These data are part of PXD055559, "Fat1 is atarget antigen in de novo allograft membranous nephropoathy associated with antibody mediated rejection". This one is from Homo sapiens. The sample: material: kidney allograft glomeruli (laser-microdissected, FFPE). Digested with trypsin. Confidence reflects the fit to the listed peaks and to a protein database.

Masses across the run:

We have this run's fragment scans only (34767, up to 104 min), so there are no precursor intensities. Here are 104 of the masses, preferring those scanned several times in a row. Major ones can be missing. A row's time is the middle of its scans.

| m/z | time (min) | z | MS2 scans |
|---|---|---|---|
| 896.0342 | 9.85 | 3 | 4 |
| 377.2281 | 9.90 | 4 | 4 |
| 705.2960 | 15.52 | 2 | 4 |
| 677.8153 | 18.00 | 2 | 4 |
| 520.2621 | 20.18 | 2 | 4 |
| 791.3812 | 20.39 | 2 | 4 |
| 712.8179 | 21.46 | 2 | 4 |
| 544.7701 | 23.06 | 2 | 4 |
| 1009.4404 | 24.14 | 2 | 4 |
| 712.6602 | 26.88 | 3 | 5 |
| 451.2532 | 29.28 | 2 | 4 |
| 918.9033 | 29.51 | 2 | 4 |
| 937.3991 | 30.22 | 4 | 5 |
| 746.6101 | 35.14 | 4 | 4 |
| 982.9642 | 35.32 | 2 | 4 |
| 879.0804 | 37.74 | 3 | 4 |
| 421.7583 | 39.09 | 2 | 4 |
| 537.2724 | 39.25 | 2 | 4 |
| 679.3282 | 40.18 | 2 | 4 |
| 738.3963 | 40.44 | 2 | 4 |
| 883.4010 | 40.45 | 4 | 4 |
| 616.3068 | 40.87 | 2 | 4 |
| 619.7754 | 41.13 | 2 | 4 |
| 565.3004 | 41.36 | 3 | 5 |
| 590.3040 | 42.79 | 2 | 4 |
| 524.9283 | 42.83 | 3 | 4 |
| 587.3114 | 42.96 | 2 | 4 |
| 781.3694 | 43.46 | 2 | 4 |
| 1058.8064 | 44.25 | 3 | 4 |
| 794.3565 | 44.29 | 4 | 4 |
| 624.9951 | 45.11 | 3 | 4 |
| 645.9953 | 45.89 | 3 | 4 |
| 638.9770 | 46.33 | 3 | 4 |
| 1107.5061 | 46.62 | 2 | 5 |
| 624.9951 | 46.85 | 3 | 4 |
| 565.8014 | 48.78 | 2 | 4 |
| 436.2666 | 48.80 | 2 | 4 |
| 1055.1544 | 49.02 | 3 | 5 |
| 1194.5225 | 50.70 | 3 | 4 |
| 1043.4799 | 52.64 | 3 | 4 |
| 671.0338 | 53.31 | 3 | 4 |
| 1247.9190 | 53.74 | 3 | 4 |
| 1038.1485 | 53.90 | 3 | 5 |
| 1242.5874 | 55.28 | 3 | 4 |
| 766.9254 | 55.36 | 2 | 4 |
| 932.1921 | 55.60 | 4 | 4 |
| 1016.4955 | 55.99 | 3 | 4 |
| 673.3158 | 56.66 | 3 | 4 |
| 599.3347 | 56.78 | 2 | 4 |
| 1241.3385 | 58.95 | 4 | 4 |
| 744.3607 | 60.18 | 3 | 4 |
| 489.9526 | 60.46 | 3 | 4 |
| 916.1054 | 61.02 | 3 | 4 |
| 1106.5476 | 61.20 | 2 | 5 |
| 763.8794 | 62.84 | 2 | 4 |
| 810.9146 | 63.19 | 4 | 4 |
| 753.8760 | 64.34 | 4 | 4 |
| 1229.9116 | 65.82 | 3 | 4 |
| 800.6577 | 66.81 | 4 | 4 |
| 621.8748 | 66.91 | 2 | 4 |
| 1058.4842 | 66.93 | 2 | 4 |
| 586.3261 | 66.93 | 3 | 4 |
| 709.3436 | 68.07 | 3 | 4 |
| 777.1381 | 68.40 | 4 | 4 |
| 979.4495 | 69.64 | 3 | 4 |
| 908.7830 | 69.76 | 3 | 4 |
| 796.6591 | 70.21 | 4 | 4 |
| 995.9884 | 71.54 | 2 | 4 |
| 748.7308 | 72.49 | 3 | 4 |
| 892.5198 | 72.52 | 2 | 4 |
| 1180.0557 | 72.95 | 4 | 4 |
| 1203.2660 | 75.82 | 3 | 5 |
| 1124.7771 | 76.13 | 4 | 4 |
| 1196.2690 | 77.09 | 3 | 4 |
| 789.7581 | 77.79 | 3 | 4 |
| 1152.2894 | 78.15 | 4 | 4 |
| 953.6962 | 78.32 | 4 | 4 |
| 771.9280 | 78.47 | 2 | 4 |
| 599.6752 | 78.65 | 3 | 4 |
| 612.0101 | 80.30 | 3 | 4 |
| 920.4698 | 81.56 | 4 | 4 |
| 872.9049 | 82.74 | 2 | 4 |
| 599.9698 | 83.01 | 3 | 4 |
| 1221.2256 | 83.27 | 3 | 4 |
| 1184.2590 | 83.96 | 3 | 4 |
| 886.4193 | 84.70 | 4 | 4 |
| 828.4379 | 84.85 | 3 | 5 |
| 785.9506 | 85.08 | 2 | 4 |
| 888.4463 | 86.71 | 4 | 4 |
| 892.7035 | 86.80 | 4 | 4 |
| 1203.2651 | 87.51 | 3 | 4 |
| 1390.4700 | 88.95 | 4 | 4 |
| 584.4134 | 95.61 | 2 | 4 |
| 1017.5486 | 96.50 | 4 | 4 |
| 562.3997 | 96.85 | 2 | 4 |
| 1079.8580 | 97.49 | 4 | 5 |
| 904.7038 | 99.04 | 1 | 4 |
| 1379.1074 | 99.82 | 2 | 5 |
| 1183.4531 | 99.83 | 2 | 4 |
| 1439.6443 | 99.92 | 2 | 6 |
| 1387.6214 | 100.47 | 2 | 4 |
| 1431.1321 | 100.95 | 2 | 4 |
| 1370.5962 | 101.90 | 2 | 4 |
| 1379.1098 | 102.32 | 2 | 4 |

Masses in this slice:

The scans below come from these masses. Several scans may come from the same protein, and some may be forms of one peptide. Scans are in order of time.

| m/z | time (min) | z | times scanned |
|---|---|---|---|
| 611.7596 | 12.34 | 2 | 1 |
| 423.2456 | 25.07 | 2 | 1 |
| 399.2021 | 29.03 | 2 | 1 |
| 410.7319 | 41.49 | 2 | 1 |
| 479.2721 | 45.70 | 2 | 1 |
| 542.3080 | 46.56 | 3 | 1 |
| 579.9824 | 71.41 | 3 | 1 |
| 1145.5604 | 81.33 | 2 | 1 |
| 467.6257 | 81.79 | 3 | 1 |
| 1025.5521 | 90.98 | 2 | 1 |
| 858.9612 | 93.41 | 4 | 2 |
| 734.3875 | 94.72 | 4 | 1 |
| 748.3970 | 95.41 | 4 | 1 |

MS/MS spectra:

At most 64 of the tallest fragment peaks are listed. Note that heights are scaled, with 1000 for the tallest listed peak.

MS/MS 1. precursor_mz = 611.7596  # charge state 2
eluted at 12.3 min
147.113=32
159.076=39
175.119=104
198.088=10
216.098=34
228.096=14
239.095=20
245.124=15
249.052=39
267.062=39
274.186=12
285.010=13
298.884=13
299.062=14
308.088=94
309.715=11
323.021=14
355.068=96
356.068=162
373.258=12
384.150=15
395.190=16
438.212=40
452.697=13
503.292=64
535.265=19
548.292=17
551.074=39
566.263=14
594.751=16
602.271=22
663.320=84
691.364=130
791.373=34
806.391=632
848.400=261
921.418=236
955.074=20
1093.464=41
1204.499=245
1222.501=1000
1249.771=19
Leading candidate: EGDDDRTVC[+57.0215]R (very high)
From: Clusterin (CLU, P10909)
Identified fragments:
175.119,y1
535.265,y4
691.364,y5
806.391,y6
921.418,y7
1093.464,y9
395.190,y6-NH3 2+
452.697,y7-NH3 2+
159.076,a2
1222.501,precursor

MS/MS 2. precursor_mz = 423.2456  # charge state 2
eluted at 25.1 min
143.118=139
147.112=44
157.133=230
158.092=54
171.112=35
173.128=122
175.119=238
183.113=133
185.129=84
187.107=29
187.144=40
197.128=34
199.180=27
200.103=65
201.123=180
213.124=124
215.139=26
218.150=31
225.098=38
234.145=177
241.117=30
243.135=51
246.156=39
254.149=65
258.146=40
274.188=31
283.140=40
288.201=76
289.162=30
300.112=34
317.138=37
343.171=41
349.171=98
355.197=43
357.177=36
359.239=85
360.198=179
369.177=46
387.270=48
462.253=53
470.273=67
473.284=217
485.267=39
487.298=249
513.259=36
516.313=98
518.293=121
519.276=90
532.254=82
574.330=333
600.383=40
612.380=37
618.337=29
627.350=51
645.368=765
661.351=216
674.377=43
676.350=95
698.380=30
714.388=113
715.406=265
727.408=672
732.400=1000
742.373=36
Leading candidate: LSAGSAALR (high) / LSASGAALR (very low)
The peaks leave doubt about the order of one residue pair.
From: F-box only protein 15 (FBXO15, Q8NCQ5)
Identified fragments (first sequence):
175.119,y1
288.201,y2
359.239,y3
574.330,y6
645.368,y7
732.400,y8
201.123,b2
158.092,y1-NH3
714.388,y8-H2O
183.113,b2-H2O
254.149,b3-H2O
173.128,a2
157.133,internal-AL-CO
185.129,internal-AL

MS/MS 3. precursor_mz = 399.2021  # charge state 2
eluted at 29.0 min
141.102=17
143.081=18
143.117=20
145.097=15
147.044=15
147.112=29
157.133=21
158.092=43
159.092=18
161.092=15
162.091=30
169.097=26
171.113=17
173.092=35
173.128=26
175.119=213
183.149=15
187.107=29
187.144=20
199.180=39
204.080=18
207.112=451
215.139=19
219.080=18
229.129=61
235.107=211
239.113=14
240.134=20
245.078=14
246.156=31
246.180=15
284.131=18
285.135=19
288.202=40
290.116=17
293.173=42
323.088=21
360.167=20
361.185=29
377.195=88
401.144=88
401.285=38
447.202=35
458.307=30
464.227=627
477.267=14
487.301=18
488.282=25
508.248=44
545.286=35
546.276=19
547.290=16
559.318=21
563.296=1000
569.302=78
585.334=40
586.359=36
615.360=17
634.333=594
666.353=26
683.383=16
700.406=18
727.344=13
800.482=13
Leading candidate: YAVSMAR (very high)
From: Plastin-3 (PLS3, P13797)
Identified fragments:
175.119,y1
246.156,y2
377.195,y3
464.227,y4
563.296,y5
634.333,y6
235.107,b2
158.092,y1-NH3
229.129,y2-NH3
360.167,y3-NH3
447.202,y4-NH3
545.286,y5-H2O
207.112,a2
143.117,internal-AV-CO
169.097,internal-VS-H2O
171.113,internal-AV
187.107,internal-VS
219.080,internal-SM
290.116,internal-SMA

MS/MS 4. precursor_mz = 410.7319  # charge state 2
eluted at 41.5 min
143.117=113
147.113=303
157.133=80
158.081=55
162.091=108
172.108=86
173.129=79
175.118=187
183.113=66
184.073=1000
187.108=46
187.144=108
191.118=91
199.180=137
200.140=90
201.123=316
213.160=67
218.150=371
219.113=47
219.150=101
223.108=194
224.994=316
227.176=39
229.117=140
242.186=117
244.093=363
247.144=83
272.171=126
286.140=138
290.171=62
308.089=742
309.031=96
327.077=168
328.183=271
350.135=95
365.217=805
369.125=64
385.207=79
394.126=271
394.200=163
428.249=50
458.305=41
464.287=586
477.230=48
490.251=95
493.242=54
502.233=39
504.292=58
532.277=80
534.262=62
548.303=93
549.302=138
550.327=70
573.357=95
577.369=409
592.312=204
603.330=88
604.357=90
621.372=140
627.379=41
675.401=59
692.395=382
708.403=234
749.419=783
Leading candidate: AGDLVFAK (very high)
From: Hepatoma-derived growth factor-related protein 3 (HDGFL3, Q9Y3E1)
Identified fragments:
147.113,y1
218.150,y2
365.217,y3
464.287,y4
577.369,y5
692.395,y6
749.419,y7
244.093,b3
200.140,y2-H2O
201.123,y2-NH3
286.140,internal-GDL
385.207,internal-GDLV

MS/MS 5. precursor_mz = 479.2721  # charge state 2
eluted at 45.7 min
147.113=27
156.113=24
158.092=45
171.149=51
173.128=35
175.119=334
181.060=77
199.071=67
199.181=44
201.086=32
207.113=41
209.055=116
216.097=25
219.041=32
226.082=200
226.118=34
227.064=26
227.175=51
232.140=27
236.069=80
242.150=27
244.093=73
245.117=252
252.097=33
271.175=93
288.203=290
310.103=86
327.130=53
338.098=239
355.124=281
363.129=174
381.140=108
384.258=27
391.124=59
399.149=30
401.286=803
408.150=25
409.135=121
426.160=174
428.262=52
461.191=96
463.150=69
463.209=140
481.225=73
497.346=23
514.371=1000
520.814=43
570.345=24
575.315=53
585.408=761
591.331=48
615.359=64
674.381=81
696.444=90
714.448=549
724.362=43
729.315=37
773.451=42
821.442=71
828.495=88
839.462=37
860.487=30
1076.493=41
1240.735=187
Leading candidate: ENEALLLR (very high)
From: Fermitin family homolog 2 (FERMT2, Q96AC1)
Identified fragments:
175.119,y1
288.203,y2
401.286,y3
514.371,y4
585.408,y5
714.448,y6
828.495,y7
244.093,b2
158.092,y1-NH3
271.175,y2-NH3
384.258,y3-NH3
497.346,y4-NH3
696.444,y6-H2O
226.082,b2-H2O
227.064,b2-NH3
355.124,b3-H2O
426.160,b4-H2O
216.097,a2
199.181,internal-LL-CO
201.086,internal-EA
227.175,internal-LL

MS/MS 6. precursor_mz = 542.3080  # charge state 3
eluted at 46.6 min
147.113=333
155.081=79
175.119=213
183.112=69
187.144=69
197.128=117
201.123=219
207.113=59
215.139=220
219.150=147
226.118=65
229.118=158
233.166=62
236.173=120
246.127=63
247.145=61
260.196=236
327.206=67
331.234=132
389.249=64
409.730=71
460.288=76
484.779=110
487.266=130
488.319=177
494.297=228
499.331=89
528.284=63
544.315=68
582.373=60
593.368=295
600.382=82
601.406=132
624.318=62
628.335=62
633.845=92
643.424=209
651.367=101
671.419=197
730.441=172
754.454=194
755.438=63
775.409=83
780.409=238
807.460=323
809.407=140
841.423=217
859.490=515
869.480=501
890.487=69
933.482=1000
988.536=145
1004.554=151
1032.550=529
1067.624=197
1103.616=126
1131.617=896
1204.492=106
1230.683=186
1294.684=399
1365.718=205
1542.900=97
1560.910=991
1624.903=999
Leading candidate: RK[+14.0157]TVTAM[+15.9949]DVVYALK (moderate) / R[+14.0157]KTVTAM[+15.9949]DVVYALK (very low)
Too few site-determining ions to place the modification firmly.
From: Histone H4 (H4C1, P62805)
Identified fragments (first sequence):
147.113,y1
260.196,y2
331.234,y3
494.297,y4
593.368,y5
807.460,y7
499.331,b4
600.382,b5
671.419,b6
409.730,b7 2+
933.482,b8
1032.550,b9
1131.617,b10
1294.684,b11
1365.718,b12
582.373,b5-H2O
327.206,b6-H2O 2+
754.454,b7-CH4SO
869.480,b8-CH4SO
1067.624,b10-CH4SO
1230.683,b11-CH4SO
643.424,a6
1004.554,a9
1103.616,a10
1624.903,precursor

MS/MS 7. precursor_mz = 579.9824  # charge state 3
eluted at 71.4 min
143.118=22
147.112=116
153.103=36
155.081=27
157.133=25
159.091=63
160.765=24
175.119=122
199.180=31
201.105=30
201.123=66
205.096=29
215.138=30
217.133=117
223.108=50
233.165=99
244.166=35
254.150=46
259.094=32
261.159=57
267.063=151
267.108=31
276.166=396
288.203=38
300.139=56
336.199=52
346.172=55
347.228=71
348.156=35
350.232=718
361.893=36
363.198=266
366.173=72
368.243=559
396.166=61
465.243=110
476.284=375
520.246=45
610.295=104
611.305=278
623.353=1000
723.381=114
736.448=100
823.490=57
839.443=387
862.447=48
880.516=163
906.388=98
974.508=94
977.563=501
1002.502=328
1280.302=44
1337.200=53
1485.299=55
Leading candidate: VVHEFIGGYIFLSTR (very high)
From: Fermitin family homolog 2 (FERMT2, Q96AC1)
Identified fragments:
175.119,y1
276.166,y2
363.198,y3
476.284,y4
623.353,y5
736.448,y6
336.199,b3
465.243,b4
839.443,b8
1002.502,b9
346.172,y3-NH3
974.508,a9
201.123,internal-LS
233.165,internal-FI-CO
261.159,internal-FI
267.108,internal-HE

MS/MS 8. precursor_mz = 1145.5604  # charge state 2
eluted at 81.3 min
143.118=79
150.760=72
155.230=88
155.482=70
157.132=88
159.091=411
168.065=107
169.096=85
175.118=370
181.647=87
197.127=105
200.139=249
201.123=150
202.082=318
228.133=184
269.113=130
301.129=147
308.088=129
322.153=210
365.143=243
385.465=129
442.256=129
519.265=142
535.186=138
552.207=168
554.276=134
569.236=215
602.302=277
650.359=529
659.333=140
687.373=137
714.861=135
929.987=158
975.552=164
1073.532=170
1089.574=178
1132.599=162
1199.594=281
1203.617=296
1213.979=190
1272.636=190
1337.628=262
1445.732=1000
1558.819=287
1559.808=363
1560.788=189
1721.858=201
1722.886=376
Leading candidate: NIITHAPNLDNIELYWNSY (high)
From: Protein NDRG2 (NDRG2, Q9UN36)
Identified fragments:
269.113,y2
569.236,y4
228.133,b2
650.359,b6
1089.574,b10
1203.617,b11
602.302,b11 2+
1445.732,b13
1558.819,b14
1721.858,b15
365.143,y3-H2O
552.207,y4-NH3
714.861,b13-NH3 2+
200.139,a2
169.096,internal-AP
202.082,internal-NS
301.129,internal-WN
159.091,W immonium

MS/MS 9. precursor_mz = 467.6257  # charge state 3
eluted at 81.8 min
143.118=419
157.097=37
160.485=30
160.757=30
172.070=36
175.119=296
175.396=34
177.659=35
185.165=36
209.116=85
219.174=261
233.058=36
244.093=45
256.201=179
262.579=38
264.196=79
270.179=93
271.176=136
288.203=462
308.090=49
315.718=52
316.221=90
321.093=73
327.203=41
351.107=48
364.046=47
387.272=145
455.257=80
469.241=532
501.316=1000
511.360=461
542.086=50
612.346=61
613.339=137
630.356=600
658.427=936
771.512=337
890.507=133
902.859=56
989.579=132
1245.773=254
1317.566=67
Leading candidate: GVLK[+14.0157]VFLENVIR (high)
From: Histone H4 (H4C1, P62805)
Identified fragments:
175.119,y1
288.203,y2
387.272,y3
501.316,y4
630.356,y5
890.507,y7
989.579,y8
157.097,b2
270.179,b3
511.360,b5
658.427,b6
771.512,b7
271.176,y2-NH3
612.346,y5-H2O
244.093,internal-EN
256.201,internal-LK[+14.0157]
327.203,internal-NVI

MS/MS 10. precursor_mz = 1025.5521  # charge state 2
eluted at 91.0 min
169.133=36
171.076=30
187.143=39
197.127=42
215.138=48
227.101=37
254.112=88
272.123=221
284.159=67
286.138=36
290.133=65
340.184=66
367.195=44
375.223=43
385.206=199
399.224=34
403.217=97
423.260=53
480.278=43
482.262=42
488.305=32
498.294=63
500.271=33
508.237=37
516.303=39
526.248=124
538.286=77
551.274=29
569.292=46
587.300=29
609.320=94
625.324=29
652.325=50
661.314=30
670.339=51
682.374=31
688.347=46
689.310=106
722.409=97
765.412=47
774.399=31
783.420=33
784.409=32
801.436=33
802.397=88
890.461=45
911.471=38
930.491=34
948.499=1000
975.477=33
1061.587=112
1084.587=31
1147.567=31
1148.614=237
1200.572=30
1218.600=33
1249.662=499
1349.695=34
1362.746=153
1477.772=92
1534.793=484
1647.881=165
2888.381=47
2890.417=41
Leading candidate: TSTILGDITSIPELADYIK (very high)
From: Fermitin family homolog 2 (FERMT2, Q96AC1)
Identified fragments:
423.260,y3
538.286,y4
609.320,y5
722.409,y6
948.499,y8
1061.587,y9
1148.614,y10
1249.662,y11
1362.746,y12
1477.772,y13
1534.793,y14
1647.881,y15
290.133,b3
403.217,b4
516.303,b5
688.347,b7
801.436,b8
930.491,y8-H2O
171.076,b2-H2O
272.123,b3-H2O
385.206,b4-H2O
498.294,b5-H2O
670.339,b7-H2O
783.420,b8-H2O
1084.587,b11-H2O
375.223,a4
488.305,a5
187.143,internal-TI-CO
197.127,internal-TI-H2O
215.138,internal-TI
227.101,internal-PE
286.138,internal-LGD
340.184,internal-IPE
399.224,internal-ILGD
526.248,internal-PELAD
689.310,internal-PELADY

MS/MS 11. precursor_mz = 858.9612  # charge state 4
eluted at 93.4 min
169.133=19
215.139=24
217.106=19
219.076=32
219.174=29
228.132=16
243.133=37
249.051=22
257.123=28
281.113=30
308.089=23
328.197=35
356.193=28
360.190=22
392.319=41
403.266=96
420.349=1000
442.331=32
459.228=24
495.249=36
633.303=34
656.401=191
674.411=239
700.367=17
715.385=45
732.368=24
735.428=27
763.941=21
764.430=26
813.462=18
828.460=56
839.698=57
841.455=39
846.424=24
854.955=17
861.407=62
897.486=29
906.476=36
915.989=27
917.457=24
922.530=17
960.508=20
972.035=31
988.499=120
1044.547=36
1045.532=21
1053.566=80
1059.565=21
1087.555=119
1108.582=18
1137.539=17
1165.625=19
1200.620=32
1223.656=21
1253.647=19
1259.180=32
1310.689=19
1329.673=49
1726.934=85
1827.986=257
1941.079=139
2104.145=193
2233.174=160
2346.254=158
Leading candidate: VGAGAPVYMAAVLEYLTAEILELAGNAARDNK[+14.0157]K (very low) / VGAGAPVYMAAVLEYLTAEILE[+14.0157]LAGNAARDNKK (very low)
Too few site-determining ions to place the modification firmly.
From: Histone H2A type 2-A (H2AC18, Q6FI13) (or a close relative), if the peptide is right
Identified fragments (first sequence):
403.266,y3
763.941,y14 2+
828.460,y15 2+
1726.934,y16
1827.986,y17
1941.079,y18
2104.145,y19
2233.174,y20
2346.254,y21
228.132,b3
356.193,b5
715.385,b8
846.424,b9
917.457,b10
988.499,b11
1087.555,b12
1329.673,b14
854.955,y16-H2O 2+
1108.582,y20-NH3 2+
328.197,a5
1059.565,a12
257.123,internal-NAA
360.190,internal-PVY
633.303,internal-PVYMAA

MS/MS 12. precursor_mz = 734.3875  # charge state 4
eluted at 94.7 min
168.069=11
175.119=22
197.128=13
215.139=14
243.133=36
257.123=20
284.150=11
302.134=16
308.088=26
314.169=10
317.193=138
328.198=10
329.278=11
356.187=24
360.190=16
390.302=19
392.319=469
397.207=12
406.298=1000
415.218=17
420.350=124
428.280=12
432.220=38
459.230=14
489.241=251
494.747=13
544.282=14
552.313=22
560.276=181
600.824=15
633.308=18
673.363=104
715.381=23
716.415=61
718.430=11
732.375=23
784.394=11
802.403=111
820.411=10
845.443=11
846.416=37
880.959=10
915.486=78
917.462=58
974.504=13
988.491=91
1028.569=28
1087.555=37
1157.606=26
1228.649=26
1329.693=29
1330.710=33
Leading candidate: VGAGAPVYMAAVLEYLTAEILELAGN[+0.9840]AAR (very high)
From: Histone H2A type 2-A (H2AC18, Q6FI13) (or a close relative)
Identified fragments:
175.119,y1
317.193,y3
432.220,y4
489.241,y5
560.276,y6
673.363,y7
802.403,y8
915.486,y9
1028.569,y10
1157.606,y11
1228.649,y12
356.187,b5
552.313,b7
715.381,b8
846.416,b9
917.462,b10
988.491,b11
1087.555,b12
1329.693,b14
784.394,y8-H2O
328.198,a5
257.123,internal-GAGA
302.134,internal-TAE
314.169,internal-AEI
360.190,internal-PVY
415.218,internal-LTAE
633.308,internal-PVYMAA

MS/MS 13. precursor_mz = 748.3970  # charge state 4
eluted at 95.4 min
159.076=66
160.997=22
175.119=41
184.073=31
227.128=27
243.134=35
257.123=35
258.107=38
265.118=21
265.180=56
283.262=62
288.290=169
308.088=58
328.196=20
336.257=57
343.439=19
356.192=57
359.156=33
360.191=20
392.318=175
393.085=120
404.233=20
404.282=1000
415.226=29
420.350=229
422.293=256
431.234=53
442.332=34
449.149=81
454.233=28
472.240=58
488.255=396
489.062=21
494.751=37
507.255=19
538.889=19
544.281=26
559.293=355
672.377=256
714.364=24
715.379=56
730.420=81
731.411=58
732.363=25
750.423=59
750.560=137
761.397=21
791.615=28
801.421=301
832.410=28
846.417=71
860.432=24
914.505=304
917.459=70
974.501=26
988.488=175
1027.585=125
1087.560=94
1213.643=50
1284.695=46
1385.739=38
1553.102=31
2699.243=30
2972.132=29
Against scan 12, the neutral mass is about 56.04 Da heavier. Recurring here: scan 12's b5, b8, b9, b10, b11, b12 and y1. Shifted by that mass: scan 12's y4 to 488.255 (y5 here), y11 to 1213.643, y12 to 1284.695.
Leading candidate: VGAGAPVYMAAVLEYLTAE[+57.0215]ILELAGNAAR (high)
From: Histone H2A type 2-A (H2AC18, Q6FI13) (or a close relative)
Identified fragments:
175.119,y1
431.234,y4
488.255,y5
559.293,y6
672.377,y7
801.421,y8
914.505,y9
1027.585,y10
1213.643,y11
1284.695,y12
1385.739,y13
356.192,b5
715.379,b8
846.417,b9
917.459,b10
988.488,b11
1087.560,b12
328.196,a5
243.134,internal-LE
257.123,internal-NAA
258.107,internal-AE[+57.0215]
359.156,internal-TAE[+57.0215]
360.191,internal-PVY
472.240,internal-LTAE[+57.0215]

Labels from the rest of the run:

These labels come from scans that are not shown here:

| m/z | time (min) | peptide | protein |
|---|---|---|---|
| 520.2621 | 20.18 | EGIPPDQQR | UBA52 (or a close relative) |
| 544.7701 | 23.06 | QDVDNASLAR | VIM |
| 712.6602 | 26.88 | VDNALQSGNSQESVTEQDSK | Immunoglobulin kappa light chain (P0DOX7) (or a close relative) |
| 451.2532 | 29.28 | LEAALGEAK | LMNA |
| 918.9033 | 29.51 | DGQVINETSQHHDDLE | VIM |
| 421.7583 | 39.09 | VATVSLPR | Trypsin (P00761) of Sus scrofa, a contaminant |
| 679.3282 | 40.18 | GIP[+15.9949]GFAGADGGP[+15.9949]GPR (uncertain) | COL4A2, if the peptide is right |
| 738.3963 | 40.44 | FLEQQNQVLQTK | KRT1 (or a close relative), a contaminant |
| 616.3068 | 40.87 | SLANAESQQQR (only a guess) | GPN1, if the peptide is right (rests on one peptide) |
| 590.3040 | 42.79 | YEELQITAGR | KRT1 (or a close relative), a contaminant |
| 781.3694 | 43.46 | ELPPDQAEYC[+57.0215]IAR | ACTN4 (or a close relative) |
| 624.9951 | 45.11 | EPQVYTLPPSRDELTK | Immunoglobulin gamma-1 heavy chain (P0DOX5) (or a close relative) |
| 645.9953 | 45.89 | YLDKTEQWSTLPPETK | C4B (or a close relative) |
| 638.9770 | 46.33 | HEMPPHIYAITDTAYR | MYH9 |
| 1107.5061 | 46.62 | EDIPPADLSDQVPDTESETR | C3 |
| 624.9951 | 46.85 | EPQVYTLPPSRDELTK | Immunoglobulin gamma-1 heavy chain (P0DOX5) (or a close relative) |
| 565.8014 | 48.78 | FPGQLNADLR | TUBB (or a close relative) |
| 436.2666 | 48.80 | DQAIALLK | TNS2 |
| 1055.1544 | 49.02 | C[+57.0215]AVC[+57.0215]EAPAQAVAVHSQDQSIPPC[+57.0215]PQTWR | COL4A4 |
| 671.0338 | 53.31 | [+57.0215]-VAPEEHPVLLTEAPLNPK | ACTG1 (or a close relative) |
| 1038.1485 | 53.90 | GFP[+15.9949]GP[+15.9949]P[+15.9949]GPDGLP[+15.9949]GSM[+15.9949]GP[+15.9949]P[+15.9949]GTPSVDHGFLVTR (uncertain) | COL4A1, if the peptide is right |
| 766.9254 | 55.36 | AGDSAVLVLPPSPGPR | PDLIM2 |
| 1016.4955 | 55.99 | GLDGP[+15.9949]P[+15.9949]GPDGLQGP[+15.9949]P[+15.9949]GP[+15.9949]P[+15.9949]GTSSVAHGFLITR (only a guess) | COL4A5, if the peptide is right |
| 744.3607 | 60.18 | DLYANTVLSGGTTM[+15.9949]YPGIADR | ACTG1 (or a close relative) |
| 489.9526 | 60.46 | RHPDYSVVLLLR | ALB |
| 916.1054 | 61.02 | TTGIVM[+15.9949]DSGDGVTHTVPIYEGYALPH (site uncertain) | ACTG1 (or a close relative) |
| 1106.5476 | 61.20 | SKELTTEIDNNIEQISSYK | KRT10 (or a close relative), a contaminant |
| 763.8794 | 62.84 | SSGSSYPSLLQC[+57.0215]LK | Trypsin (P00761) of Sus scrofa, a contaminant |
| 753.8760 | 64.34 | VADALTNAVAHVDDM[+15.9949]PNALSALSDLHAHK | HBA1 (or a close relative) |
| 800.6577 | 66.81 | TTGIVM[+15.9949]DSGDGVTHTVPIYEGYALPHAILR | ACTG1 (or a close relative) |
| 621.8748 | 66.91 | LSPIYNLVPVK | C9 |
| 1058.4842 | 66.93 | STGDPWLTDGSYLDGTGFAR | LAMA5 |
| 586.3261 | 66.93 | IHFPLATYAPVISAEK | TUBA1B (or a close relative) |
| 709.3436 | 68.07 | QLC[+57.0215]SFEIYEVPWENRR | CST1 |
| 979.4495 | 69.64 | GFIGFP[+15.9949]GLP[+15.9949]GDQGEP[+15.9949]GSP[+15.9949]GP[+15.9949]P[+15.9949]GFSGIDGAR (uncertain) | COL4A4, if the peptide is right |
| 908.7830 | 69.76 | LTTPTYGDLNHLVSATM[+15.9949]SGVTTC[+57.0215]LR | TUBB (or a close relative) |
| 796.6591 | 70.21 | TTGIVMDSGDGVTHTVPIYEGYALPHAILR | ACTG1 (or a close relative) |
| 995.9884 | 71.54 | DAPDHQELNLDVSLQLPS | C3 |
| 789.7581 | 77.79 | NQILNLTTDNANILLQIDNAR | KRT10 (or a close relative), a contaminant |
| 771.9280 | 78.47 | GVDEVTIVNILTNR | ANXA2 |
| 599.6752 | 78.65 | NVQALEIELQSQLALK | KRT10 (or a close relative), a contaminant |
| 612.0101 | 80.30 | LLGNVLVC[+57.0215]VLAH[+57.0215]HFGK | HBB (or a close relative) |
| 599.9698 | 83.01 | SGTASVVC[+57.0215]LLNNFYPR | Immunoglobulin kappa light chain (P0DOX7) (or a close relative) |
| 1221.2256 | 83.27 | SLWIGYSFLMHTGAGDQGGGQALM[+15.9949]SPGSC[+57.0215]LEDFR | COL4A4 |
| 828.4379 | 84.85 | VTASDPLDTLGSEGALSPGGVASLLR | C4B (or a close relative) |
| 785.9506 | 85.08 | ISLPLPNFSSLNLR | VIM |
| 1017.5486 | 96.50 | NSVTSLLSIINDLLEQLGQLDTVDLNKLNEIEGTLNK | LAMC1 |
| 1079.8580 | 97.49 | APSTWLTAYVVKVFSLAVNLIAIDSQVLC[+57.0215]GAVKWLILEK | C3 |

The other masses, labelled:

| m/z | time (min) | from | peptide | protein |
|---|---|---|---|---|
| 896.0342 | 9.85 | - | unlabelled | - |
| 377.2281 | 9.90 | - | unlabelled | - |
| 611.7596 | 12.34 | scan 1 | EGDDDRTVC[+57.0215]R | CLU |
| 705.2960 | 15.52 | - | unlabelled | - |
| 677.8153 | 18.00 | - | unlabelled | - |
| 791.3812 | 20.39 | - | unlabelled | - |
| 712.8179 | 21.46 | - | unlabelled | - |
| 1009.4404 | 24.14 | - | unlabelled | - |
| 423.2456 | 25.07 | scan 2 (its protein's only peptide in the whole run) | LSAGSAALR | FBXO15 (rests on one peptide) |
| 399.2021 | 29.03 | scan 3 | YAVSMAR | PLS3 |
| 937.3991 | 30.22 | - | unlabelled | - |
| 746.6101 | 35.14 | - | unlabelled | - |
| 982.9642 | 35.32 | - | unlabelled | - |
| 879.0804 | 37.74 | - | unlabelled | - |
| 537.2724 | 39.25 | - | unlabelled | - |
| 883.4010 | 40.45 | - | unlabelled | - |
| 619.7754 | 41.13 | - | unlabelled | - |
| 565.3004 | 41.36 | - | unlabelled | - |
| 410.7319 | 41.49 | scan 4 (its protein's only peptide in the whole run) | AGDLVFAK | HDGFL3 (rests on one peptide) |
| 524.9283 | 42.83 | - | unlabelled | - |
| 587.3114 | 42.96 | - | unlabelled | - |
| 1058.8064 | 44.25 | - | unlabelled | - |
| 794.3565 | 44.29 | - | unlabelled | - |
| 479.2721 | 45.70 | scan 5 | ENEALLLR | FERMT2 |
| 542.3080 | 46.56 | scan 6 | RK[+14.0157]TVTAM[+15.9949]DVVYALK (site uncertain) | H4C1 |
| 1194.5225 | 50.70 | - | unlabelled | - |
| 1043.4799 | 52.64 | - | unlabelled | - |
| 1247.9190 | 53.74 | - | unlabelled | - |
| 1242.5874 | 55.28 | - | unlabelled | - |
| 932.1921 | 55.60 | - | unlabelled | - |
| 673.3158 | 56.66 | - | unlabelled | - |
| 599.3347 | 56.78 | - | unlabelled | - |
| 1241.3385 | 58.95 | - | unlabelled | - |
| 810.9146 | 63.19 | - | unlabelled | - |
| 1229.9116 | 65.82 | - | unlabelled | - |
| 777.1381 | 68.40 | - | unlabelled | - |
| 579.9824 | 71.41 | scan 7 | VVHEFIGGYIFLSTR | FERMT2 |
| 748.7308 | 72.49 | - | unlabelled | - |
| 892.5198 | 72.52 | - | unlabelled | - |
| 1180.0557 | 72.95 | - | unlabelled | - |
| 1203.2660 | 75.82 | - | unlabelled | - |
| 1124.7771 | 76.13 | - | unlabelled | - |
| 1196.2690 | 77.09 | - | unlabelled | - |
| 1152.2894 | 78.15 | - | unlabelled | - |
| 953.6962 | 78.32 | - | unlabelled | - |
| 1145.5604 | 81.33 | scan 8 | NIITHAPNLDNIELYWNSY | NDRG2 |
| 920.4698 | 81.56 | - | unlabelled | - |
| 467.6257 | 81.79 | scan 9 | GVLK[+14.0157]VFLENVIR | H4C1 |
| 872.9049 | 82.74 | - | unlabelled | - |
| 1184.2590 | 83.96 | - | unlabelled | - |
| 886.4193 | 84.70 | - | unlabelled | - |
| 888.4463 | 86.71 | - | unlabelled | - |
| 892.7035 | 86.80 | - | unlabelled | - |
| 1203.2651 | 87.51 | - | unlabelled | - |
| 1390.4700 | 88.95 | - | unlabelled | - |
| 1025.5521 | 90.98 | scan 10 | TSTILGDITSIPELADYIK | FERMT2 |
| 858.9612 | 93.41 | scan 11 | VGAGAPVYMAAVLEYLTAEILELAGNAARDNK[+14.0157]K (only a guess) | H2AC18 (or a close relative), if the peptide is right |
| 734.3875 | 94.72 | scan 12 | VGAGAPVYMAAVLEYLTAEILELAGN[+0.9840]AAR | H2AC18 (or a close relative) |
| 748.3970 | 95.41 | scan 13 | VGAGAPVYMAAVLEYLTAE[+57.0215]ILELAGNAAR | H2AC18 (or a close relative) |
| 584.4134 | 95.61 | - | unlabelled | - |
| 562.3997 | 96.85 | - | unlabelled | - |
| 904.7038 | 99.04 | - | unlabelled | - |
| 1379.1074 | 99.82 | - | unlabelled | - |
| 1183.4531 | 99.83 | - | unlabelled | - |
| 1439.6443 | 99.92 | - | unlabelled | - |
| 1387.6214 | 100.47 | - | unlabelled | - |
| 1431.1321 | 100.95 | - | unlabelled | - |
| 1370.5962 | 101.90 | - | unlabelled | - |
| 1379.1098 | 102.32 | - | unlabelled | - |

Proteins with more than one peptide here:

- Scans 5, 7 and 10: 3 peptides of Fermitin family homolog 2 (FERMT2, Q96AC1). These scans cover residues 266-273, 362-380 and 645-659 of its 680 residues.
- Scans 6 and 9: 2 peptides of Histone H4 (H4C1, P62805). These scans cover residues 57-68 and 79-92 of its 103 residues.